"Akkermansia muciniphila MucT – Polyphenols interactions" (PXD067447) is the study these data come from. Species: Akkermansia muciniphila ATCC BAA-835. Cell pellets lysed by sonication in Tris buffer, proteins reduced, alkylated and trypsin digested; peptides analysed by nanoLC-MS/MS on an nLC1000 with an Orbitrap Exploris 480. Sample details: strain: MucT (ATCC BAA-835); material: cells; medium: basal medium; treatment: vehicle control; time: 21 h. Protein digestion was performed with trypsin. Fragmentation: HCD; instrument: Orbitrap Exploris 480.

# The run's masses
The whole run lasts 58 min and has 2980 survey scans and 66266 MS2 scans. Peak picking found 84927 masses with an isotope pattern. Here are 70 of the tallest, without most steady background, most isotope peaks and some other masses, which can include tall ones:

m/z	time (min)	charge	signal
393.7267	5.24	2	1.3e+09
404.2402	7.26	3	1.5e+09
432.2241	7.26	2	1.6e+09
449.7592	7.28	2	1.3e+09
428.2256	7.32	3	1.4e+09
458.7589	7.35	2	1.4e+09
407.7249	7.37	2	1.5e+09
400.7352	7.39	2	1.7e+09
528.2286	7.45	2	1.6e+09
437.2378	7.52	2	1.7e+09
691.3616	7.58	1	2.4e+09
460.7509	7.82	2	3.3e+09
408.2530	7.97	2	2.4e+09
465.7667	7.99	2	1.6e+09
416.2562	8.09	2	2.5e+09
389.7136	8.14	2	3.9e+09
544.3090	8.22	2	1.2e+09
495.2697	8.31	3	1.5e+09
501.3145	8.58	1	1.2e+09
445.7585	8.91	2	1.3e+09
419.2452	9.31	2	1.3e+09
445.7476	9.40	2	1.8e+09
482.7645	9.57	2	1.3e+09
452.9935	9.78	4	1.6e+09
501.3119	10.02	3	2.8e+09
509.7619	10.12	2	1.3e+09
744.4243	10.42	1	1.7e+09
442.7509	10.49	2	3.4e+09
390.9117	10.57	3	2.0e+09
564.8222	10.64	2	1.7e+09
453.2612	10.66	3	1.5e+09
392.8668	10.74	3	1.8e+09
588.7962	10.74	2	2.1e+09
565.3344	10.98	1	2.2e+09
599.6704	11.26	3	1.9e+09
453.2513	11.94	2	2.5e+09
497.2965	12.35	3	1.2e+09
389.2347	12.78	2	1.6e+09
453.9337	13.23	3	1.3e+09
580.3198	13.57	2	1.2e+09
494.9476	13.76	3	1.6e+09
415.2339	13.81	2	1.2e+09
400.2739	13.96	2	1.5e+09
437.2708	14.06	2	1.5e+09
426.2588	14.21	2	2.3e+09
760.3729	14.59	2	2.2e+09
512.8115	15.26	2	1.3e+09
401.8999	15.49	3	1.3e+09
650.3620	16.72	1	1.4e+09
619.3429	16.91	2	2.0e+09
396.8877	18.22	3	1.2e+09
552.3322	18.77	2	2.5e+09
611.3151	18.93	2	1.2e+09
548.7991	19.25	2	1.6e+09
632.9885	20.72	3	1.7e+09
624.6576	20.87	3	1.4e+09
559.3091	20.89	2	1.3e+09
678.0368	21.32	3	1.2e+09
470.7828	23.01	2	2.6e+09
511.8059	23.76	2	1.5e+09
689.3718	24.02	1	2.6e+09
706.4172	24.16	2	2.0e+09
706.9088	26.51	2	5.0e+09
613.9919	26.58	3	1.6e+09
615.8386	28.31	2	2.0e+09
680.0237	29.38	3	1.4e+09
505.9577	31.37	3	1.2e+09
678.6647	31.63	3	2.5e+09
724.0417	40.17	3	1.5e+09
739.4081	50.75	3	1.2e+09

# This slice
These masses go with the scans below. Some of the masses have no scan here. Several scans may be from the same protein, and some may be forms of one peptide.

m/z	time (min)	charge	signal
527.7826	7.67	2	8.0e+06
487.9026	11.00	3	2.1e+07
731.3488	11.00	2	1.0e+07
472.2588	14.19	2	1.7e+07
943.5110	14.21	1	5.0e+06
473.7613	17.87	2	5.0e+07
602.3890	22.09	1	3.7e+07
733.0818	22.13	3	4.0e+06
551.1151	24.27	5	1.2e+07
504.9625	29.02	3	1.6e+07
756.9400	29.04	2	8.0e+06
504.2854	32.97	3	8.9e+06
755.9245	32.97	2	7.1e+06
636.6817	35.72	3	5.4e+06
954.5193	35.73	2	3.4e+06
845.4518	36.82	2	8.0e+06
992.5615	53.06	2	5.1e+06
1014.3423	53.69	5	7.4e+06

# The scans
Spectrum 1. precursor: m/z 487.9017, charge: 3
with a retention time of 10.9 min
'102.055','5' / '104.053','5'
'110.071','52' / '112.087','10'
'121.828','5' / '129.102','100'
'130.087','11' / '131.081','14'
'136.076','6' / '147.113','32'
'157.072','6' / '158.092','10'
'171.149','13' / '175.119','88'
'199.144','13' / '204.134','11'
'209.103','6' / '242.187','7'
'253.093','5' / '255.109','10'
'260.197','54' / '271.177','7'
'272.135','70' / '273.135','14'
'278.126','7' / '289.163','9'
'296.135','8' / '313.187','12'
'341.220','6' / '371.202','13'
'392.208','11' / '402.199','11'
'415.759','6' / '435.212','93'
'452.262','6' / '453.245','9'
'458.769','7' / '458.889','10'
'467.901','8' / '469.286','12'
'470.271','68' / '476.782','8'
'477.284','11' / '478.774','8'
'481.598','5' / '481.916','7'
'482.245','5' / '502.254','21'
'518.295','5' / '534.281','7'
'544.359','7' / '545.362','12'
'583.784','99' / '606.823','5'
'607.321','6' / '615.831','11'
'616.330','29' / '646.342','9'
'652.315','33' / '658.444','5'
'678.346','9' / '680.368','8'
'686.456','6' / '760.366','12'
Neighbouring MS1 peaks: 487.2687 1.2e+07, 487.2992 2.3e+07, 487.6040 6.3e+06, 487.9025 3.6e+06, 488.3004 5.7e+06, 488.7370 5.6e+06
Top candidate: SAHYSRPEEMVR 99%
Fragment assignments:
583.78: y9++
435.21: y10+++
175.12: y1
110.07: imm(H)
652.32: y10++
502.25: y8++
131.08: a2
760.37: y6
158.09: y1-NH3
458.89: y11+++
112.09: imm(R-NH3)
296.14: b3
278.13: b3-H2O
136.08: imm(Y)
104.05: imm(M)
102.06: imm(E)

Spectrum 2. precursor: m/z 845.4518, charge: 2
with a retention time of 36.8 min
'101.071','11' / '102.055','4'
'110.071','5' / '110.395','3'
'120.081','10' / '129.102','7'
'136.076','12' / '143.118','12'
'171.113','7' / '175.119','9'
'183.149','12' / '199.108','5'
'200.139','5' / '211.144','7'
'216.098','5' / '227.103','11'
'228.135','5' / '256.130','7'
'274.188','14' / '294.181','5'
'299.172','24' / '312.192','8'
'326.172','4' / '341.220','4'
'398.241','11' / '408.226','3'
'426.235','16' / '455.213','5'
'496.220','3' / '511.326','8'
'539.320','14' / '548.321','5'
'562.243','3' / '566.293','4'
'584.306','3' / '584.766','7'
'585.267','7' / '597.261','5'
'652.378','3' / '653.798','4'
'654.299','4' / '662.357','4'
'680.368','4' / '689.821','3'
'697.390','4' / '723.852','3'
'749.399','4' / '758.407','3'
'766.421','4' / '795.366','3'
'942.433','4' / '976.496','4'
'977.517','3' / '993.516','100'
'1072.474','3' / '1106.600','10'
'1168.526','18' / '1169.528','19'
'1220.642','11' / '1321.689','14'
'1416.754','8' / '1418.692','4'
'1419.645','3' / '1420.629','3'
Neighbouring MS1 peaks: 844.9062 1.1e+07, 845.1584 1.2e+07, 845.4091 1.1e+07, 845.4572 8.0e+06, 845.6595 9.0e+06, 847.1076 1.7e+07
Top candidate: SAPITNIPFSNPLYR 99%
Fragment assignments:
993.52: y8
426.24: PITN internal
539.32: PITNI internal
1321.69: y11
183.15: PI-CO internal
136.08: imm(Y)
1220.64: y10
1106.60: y9
120.08: imm(F)
175.12: y1
312.19: PIT internal
1416.75: y12-H2O
211.14: PI internal
256.13: b3
228.14: a3
294.18: PIT-H2O internal
548.32: y4
216.10: TN internal
697.39: b7
766.42: y13++
749.40: y6
976.50: y8-NH3
566.29: b6-H2O
680.37: b7-NH3
662.36: y5
584.31: b6

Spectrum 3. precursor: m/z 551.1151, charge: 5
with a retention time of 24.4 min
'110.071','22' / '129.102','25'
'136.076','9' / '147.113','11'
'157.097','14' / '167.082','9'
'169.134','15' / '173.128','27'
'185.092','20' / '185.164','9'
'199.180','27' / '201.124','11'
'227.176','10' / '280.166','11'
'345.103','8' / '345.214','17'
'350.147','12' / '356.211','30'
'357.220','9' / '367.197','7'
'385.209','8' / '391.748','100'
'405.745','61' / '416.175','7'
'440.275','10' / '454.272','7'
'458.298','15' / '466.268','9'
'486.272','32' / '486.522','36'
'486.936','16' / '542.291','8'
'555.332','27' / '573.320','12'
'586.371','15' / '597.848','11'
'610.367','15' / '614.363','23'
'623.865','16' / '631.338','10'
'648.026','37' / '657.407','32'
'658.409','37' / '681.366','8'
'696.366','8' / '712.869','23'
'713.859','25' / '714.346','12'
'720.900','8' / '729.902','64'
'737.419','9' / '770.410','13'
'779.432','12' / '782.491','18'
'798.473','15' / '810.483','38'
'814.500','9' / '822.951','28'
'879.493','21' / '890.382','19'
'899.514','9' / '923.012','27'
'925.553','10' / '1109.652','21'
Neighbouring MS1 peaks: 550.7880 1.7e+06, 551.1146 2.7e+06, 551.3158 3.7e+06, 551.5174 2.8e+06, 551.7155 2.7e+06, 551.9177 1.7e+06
Top candidate: SIRKEPVPSLSVPDHPLTPKDLPTK 99%
Fragment assignments:
729.90: y13++
405.75: b7++
810.48: b7
648.03: y18+++
356.21: b6++
822.95: y15++
555.33: y10++
173.13: a2
923.01: y17++
129.10: y1-H2O
614.36: b5
110.07: imm(H)
1109.65: y10
879.49: y16++
185.09: PS internal
782.49: a7
345.21: y3
486.94: y13+++
623.87: y11++
458.30: y4
798.47: y7
586.37: a5
157.10: PS-CO internal
779.43: y14++
573.32: y5
350.15: PDH internal
597.85: b11++
147.11: y1
201.12: b2
899.51: y8
167.08: PS-H2O internal
385.21: PSLS internal
720.90: y13-H2O++
454.27: b8++

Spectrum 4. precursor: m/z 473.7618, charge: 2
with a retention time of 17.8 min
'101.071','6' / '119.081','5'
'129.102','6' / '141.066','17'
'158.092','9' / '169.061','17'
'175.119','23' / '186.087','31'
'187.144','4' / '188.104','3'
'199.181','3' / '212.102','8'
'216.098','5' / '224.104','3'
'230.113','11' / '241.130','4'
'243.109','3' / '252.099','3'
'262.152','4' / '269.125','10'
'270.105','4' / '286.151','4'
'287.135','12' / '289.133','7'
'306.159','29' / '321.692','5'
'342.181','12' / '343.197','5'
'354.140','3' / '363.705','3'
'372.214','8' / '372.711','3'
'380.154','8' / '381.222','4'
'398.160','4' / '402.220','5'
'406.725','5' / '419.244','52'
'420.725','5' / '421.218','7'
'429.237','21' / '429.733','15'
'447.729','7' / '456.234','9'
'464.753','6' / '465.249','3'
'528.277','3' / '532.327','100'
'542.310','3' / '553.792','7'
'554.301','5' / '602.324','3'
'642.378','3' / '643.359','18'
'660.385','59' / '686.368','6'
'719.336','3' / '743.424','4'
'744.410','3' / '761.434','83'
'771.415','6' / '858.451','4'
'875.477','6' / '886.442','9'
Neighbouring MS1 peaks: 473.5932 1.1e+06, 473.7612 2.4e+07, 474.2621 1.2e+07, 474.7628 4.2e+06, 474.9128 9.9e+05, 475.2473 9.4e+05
Top candidate: ANTQLIMR 99%
Fragment assignments:
532.33: y4
761.43: y6
660.39: y5
419.24: y3
186.09: b2
306.16: y2
175.12: y1
429.24: y7-H2O++
643.36: y5-NH3
169.06: b2-NH3
429.73: y7-NH3++
287.14: b3
230.11: TQ internal
269.13: b3-H2O
158.09: a2
372.21: y6-H2O++
212.10: TQ-H2O internal
289.13: y2-NH3
875.48: y7
464.75: precursor-H2O++
101.07: imm(Q)
402.22: y3-NH3
216.10: NT internal
343.20: TQL internal
270.11: b3-NH3
743.42: y6-H2O
858.45: y7-NH3
381.22: y6++
465.25: precursor-NH3++
528.28: b5
744.41: y6-NH3
372.71: y6-NH3++
188.10: NT-CO internal

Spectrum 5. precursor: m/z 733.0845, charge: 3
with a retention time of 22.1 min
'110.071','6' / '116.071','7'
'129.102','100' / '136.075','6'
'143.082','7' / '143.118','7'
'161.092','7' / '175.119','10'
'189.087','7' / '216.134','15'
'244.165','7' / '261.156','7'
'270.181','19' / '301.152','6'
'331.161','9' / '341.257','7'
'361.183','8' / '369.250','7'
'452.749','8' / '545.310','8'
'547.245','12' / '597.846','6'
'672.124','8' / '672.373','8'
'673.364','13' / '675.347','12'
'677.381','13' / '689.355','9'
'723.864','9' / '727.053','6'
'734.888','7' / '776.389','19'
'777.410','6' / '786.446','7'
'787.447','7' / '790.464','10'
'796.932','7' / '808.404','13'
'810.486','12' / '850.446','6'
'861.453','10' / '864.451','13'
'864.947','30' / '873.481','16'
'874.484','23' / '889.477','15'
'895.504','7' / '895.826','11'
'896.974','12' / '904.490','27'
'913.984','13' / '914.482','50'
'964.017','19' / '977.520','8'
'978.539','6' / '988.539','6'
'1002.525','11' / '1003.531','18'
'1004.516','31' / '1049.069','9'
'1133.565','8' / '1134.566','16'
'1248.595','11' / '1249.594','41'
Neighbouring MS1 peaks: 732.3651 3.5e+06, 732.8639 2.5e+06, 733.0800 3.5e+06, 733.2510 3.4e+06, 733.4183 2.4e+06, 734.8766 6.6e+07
Relative to scan 3, the neutral mass is about 554.31 Da lighter. Recurring here: that scan's b7 and b11++. Moved by the same mass, divided by the ion's charge: that scan's y7 to 244.17 (y2 here), y13++ to 452.75 (y8++ here).
Top candidate: SIRKEPVPSLSVPDHPLTPK 60%; else another sequence or form 40%
Fragment assignments:
129.10: y1-H2O
904.49: y8
810.49: b7
452.75: y8++
244.17: y2
597.85: b11++
110.07: imm(H)
Probable second peptide in the scan: SKDMESIQAIADR, 2+, precursor 732.37. Ions: y1 175.12, b2 216.13, b3 331.16, y3 361.18, y6 673.36, y7 786.45, y8 873.48, y9 1002.53, y10 1133.57, y11 1248.60

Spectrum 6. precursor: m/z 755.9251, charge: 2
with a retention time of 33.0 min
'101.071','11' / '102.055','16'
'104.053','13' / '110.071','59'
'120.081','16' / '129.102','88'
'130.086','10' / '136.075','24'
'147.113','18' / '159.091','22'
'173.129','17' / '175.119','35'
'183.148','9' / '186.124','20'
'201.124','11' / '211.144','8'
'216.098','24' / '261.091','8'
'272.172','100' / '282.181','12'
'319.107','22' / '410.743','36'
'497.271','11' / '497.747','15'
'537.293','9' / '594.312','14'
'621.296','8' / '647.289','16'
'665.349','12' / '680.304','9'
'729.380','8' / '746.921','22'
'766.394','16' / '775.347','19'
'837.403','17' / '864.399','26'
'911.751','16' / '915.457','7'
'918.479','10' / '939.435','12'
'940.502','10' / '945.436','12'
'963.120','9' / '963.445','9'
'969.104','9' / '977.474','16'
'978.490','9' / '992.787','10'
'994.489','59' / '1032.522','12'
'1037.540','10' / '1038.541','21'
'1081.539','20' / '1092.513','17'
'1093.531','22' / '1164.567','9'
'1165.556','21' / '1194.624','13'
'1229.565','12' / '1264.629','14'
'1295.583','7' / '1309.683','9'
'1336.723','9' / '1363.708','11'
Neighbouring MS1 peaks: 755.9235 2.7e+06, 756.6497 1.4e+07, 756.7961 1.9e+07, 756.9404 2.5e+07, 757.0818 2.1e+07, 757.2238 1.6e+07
Top candidate: VSLLYDRFAGLTR 60%; else another sequence or form 40%
Fragment assignments:
410.74: y7++
175.12: y1
136.08: imm(Y)
746.92: precursor-H2O++
1081.54: y9-NH3
120.08: imm(F)
1194.62: y10-NH3
282.18: b3-H2O
918.48: y8-NH3
1336.72: b12

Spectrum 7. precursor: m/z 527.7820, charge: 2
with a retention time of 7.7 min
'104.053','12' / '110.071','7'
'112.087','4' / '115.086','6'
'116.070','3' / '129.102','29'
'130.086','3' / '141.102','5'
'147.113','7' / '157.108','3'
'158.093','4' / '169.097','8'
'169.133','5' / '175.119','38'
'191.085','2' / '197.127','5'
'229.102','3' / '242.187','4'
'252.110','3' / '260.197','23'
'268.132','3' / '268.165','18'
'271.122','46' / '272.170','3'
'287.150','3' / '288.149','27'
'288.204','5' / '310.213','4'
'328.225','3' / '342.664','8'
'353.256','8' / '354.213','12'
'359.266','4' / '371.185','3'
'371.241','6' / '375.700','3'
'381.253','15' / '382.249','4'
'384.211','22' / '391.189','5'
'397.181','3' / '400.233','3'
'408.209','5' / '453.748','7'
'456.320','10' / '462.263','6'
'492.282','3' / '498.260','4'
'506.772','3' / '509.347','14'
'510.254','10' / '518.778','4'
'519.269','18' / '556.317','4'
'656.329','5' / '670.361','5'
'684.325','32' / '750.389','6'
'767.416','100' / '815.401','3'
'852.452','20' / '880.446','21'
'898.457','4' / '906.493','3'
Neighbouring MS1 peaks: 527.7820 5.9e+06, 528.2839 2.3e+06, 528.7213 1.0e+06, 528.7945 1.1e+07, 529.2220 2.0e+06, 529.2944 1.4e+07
Top candidate: MRPNGQPVR 99%
Fragment assignments:
767.42: y7
271.12: b2-NH3
175.12: y1
684.33: b6
288.15: b2
384.21: y7++
880.45: b8
852.45: a8
519.27: precursor-NH3++
354.21: y3-NH3
104.05: imm(M)
342.66: b6++
453.75: y8-NH3++
371.24: y3
462.26: y8++
750.39: y7-NH3
197.13: PV internal
670.36: y6
391.19: b7++
169.13: PV-CO internal
656.33: a6
112.09: imm(R-NH3)
158.09: y1-NH3
556.32: y5
518.78: precursor-H2O++
157.11: y1-H2O
906.49: y8-NH3
375.70: y7-NH3++
397.18: PNGQ internal

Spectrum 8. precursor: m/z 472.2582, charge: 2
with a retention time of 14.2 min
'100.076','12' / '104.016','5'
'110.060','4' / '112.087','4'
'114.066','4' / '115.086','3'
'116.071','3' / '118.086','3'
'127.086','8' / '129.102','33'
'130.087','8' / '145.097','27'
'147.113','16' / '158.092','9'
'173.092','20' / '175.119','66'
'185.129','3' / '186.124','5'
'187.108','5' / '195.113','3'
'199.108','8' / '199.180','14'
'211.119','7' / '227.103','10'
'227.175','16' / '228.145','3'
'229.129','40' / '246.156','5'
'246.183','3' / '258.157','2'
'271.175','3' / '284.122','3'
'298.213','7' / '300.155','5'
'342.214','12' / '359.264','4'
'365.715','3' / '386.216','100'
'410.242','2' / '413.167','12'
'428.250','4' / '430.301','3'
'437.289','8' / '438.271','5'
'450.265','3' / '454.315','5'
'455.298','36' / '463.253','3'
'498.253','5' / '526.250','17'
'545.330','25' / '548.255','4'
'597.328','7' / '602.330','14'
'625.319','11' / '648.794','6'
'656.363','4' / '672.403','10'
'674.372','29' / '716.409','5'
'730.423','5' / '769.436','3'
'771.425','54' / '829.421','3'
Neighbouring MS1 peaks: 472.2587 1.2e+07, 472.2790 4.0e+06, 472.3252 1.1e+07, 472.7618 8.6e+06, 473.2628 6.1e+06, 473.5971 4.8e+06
Top candidate: ATPEGELVK 99%
Fragment assignments:
386.22: y7++
771.43: y7
129.10: y1-H2O
674.37: y6
145.10: a2
545.33: y5
173.09: b2
526.25: PEGEL internal
147.11: y1
413.17: PEGE internal
625.32: PEGELV internal
130.09: y1-NH3
300.16: GEL internal
359.26: y3
656.36: y6-H2O
463.25: precursor-H2O++
284.12: PEG internal
246.18: y2

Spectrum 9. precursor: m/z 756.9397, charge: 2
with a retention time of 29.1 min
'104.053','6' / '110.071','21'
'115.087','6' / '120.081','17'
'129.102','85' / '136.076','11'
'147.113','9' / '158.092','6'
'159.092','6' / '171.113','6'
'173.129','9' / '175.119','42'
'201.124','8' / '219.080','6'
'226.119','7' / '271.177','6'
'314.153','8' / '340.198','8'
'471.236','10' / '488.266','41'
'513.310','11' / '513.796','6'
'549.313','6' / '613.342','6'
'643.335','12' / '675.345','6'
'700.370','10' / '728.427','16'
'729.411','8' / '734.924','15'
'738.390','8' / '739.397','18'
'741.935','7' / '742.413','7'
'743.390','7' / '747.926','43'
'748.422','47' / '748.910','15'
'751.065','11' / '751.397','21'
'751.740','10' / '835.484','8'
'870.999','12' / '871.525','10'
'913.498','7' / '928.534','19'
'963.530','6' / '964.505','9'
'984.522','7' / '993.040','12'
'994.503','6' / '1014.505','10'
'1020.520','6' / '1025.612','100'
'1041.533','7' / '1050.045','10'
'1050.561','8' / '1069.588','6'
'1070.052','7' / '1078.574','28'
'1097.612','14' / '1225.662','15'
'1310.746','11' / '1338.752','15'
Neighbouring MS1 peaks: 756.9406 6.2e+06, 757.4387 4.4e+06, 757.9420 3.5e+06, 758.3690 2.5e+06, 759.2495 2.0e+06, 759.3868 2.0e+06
Top candidate: MSLRPGITGLAQIR 99%
Fragment assignments:
1025.61: y10
748.42: precursor-NH3++
747.93: precursor-H2O++
175.12: y1
488.27: b4
1225.66: b12
1338.75: b13
1097.61: b11
513.31: y10++
471.24: b4-NH3
173.13: SL-CO internal
738.39: b7-NH3
201.12: SL internal
314.15: b3-H2O
913.50: b9
513.80: b10++
219.08: b2
549.31: b11++
171.11: GI internal
271.18: y2-NH3
104.05: imm(M)
613.34: b12++
158.09: y1-NH3

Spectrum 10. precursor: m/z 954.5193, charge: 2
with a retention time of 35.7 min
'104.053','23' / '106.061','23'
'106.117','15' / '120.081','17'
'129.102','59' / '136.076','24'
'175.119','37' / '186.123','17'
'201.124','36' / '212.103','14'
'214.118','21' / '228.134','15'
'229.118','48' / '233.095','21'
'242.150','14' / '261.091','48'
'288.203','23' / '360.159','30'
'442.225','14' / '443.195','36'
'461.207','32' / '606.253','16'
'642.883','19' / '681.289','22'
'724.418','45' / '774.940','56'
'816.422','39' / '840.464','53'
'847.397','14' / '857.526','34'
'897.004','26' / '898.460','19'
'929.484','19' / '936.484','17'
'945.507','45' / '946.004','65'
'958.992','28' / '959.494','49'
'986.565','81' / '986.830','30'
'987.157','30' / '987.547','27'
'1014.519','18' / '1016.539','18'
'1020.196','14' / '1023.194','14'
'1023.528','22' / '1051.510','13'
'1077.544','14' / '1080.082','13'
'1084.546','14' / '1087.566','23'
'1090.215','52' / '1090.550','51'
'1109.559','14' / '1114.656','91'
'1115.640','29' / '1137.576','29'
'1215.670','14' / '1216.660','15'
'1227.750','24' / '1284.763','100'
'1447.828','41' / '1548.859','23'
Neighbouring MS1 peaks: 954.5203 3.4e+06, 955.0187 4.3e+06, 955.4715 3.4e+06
Top candidate: DLMTYGLKENTQLILR 99%
Fragment assignments:
1284.76: y11
1114.66: y9
986.57: y8
946.00: precursor-NH3++
774.94: y13++
840.46: y14++
229.12: b2
724.42: y12++
945.51: precursor-H2O++
1447.83: y12
175.12: y1
201.12: a2
443.20: b4-H2O
857.53: y7
461.21: b4
360.16: b3
897.00: y15++
136.08: imm(Y)
1227.75: y10
104.05: imm(M)
1548.86: y13
288.20: y2
681.29: b6
233.10: MT internal
642.88: y11++
606.25: b5-H2O
242.15: QL internal
1051.51: b9

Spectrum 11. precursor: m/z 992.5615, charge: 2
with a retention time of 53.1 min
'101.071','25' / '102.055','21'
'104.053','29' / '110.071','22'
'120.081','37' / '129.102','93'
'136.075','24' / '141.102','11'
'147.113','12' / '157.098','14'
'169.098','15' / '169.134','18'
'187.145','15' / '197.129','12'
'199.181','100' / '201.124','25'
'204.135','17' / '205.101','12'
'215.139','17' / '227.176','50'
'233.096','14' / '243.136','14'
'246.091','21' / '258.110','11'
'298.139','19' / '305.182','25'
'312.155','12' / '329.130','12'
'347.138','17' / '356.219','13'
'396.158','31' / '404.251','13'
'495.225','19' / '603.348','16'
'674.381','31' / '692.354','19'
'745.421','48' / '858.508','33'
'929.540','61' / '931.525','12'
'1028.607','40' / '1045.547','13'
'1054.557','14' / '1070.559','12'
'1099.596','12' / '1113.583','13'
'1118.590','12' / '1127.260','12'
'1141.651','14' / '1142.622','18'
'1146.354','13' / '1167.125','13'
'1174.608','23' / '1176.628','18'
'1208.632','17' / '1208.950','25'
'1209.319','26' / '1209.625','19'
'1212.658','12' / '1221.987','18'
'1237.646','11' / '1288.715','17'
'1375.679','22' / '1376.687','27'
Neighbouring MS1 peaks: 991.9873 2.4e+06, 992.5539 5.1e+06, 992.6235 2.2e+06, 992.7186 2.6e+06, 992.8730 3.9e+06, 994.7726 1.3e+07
Top candidate: none found

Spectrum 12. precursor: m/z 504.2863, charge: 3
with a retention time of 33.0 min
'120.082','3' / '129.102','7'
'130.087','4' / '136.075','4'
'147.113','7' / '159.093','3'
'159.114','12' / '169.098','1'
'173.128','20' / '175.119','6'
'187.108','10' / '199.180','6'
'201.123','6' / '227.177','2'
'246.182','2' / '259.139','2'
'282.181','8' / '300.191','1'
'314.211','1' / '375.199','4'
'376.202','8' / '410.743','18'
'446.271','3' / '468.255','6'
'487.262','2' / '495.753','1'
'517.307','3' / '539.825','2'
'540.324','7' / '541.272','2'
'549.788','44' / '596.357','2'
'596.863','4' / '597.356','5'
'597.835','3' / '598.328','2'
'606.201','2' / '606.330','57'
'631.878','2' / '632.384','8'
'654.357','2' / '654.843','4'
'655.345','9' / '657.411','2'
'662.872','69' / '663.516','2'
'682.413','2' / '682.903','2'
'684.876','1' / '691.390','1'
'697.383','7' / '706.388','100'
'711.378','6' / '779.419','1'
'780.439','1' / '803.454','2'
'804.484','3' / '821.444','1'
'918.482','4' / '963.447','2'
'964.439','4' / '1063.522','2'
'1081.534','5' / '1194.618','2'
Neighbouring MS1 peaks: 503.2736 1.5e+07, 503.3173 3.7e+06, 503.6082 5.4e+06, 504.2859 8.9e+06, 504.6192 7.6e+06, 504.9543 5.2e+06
Top candidate: VSLLYDRFAGLTR 99%
Fragment assignments:
706.39: y12++
662.87: y11++
606.33: y10++
549.79: y9++
173.13: SL-CO internal
410.74: y7++
159.11: a2
187.11: b2
282.18: b3-H2O
697.38: y12-H2O++
175.12: y1
468.26: y8++
199.18: LL-CO internal
201.12: SL internal
1081.53: y9-NH3
918.48: y8-NH3
136.08: imm(Y)
446.27: y4
517.31: y5
120.08: imm(F)
227.18: LL internal
654.36: y11-NH3++
1194.62: y10-NH3
259.14: y2-NH3
803.45: y7-NH3
541.27: y9-NH3++
300.19: b3
169.10: b2-H2O

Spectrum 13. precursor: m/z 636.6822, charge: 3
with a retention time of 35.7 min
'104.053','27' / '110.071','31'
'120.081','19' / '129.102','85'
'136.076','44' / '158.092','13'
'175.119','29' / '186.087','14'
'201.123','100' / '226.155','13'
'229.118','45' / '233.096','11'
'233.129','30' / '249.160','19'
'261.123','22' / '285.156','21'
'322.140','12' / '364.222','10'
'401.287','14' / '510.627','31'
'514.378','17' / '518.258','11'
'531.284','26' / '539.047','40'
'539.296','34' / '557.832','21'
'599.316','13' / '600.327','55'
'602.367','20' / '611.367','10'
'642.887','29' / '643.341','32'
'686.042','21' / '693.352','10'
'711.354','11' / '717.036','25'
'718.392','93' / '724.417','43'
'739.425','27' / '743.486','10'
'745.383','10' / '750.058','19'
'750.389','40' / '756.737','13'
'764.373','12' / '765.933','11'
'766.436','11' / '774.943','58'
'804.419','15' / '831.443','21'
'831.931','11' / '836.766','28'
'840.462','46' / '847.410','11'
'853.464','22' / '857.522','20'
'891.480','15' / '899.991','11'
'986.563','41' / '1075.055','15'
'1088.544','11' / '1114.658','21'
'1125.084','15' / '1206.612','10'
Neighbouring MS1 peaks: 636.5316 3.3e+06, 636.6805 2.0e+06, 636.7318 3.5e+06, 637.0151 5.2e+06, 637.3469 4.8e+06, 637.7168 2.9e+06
Same neutral mass as scan 10, in a different charge state and at about the same time. Shared peaks include scan 10's y1, y7, y8, y9, y11++, y12++, y13++ and y14++.
Top candidate: DLMTYGLKENTQLILR 99%
Fragment assignments:
201.12: a2
774.94: y13++
840.46: y14++
229.12: b2
136.08: imm(Y)
724.42: y12++
986.56: y8
175.12: y1
642.89: y11++
104.05: imm(M)
1114.66: y9
557.83: y9++
857.52: y7
401.29: y3
158.09: y1-NH3
322.14: TYG internal
766.44: y13-H2O++ isotope
765.93: y13-H2O++

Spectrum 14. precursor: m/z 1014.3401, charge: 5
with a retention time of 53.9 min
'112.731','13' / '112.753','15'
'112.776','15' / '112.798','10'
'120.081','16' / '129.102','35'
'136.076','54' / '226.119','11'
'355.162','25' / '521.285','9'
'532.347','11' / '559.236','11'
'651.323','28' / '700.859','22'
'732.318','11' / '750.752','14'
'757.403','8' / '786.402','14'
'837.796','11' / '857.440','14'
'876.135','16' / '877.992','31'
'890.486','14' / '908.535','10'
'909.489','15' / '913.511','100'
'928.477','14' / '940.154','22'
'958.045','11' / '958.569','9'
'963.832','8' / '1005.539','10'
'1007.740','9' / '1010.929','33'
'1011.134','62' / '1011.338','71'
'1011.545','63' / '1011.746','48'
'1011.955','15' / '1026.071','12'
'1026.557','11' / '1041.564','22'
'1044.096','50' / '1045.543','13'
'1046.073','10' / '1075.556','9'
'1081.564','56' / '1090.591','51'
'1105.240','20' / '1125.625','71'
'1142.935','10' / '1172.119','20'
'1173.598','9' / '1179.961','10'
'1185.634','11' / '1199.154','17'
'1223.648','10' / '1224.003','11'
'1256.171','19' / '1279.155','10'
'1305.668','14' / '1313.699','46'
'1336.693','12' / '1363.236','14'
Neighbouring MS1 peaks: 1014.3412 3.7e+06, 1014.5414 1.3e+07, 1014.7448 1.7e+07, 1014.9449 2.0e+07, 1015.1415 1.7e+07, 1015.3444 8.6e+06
Top candidate: unidentified

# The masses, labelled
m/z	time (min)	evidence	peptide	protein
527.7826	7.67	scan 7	MRPNGQPVR	Beta-lactamase domain protein (B2UN86)
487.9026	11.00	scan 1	SAHYSRPEEMVR	Beta-lactamase domain protein (B2UN86)
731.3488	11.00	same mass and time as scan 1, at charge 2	SAHYSRPEEMVR	Beta-lactamase domain protein (B2UN86)
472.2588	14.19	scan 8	ATPEGELVK	Beta-lactamase domain protein (B2UN86)
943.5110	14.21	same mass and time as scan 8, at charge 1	ATPEGELVK	Beta-lactamase domain protein (B2UN86)
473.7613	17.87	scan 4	ANTQLIMR	Sugar transferase (B2UPB8)
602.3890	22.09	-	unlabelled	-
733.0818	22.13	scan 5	SIRKEPVPSLSVPDHPLTPK (uncertain)	Sugar transferase (B2UPB8), if the peptide is right
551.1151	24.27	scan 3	SIRKEPVPSLSVPDHPLTPKDLPTK	Sugar transferase (B2UPB8)
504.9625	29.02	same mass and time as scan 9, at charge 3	MSLRPGITGLAQIR	Sugar transferase (B2UPB8)
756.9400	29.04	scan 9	MSLRPGITGLAQIR	Sugar transferase (B2UPB8)
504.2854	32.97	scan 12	VSLLYDRFAGLTR	Beta-lactamase domain protein (B2UN86)
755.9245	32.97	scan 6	VSLLYDRFAGLTR (uncertain)	Beta-lactamase domain protein (B2UN86), if the peptide is right
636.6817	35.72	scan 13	DLMTYGLKENTQLILR	Sugar transferase (B2UPB8)
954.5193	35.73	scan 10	DLMTYGLKENTQLILR	Sugar transferase (B2UPB8)
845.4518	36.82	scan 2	SAPITNIPFSNPLYR	Sugar transferase (B2UPB8)
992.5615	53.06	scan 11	unlabelled	-
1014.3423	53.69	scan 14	unlabelled	-

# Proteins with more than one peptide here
- Scans 1, 7, 8 and 12: 4 peptides of Beta-lactamase domain protein (Amuc_1883, B2UN86). These scans cover residues 212-223, 279-291 and 369-386 of its 456 residues. Scan 6 may belong here too.
- Scans 2, 3, 4, 9, 10 and 13: 5 peptides of Sugar transferase (Amuc_2080, B2UPB8). These scans cover residues 2-16, 150-163, 224-264 and 268-275 of its 282 residues. Scan 5 may belong here too.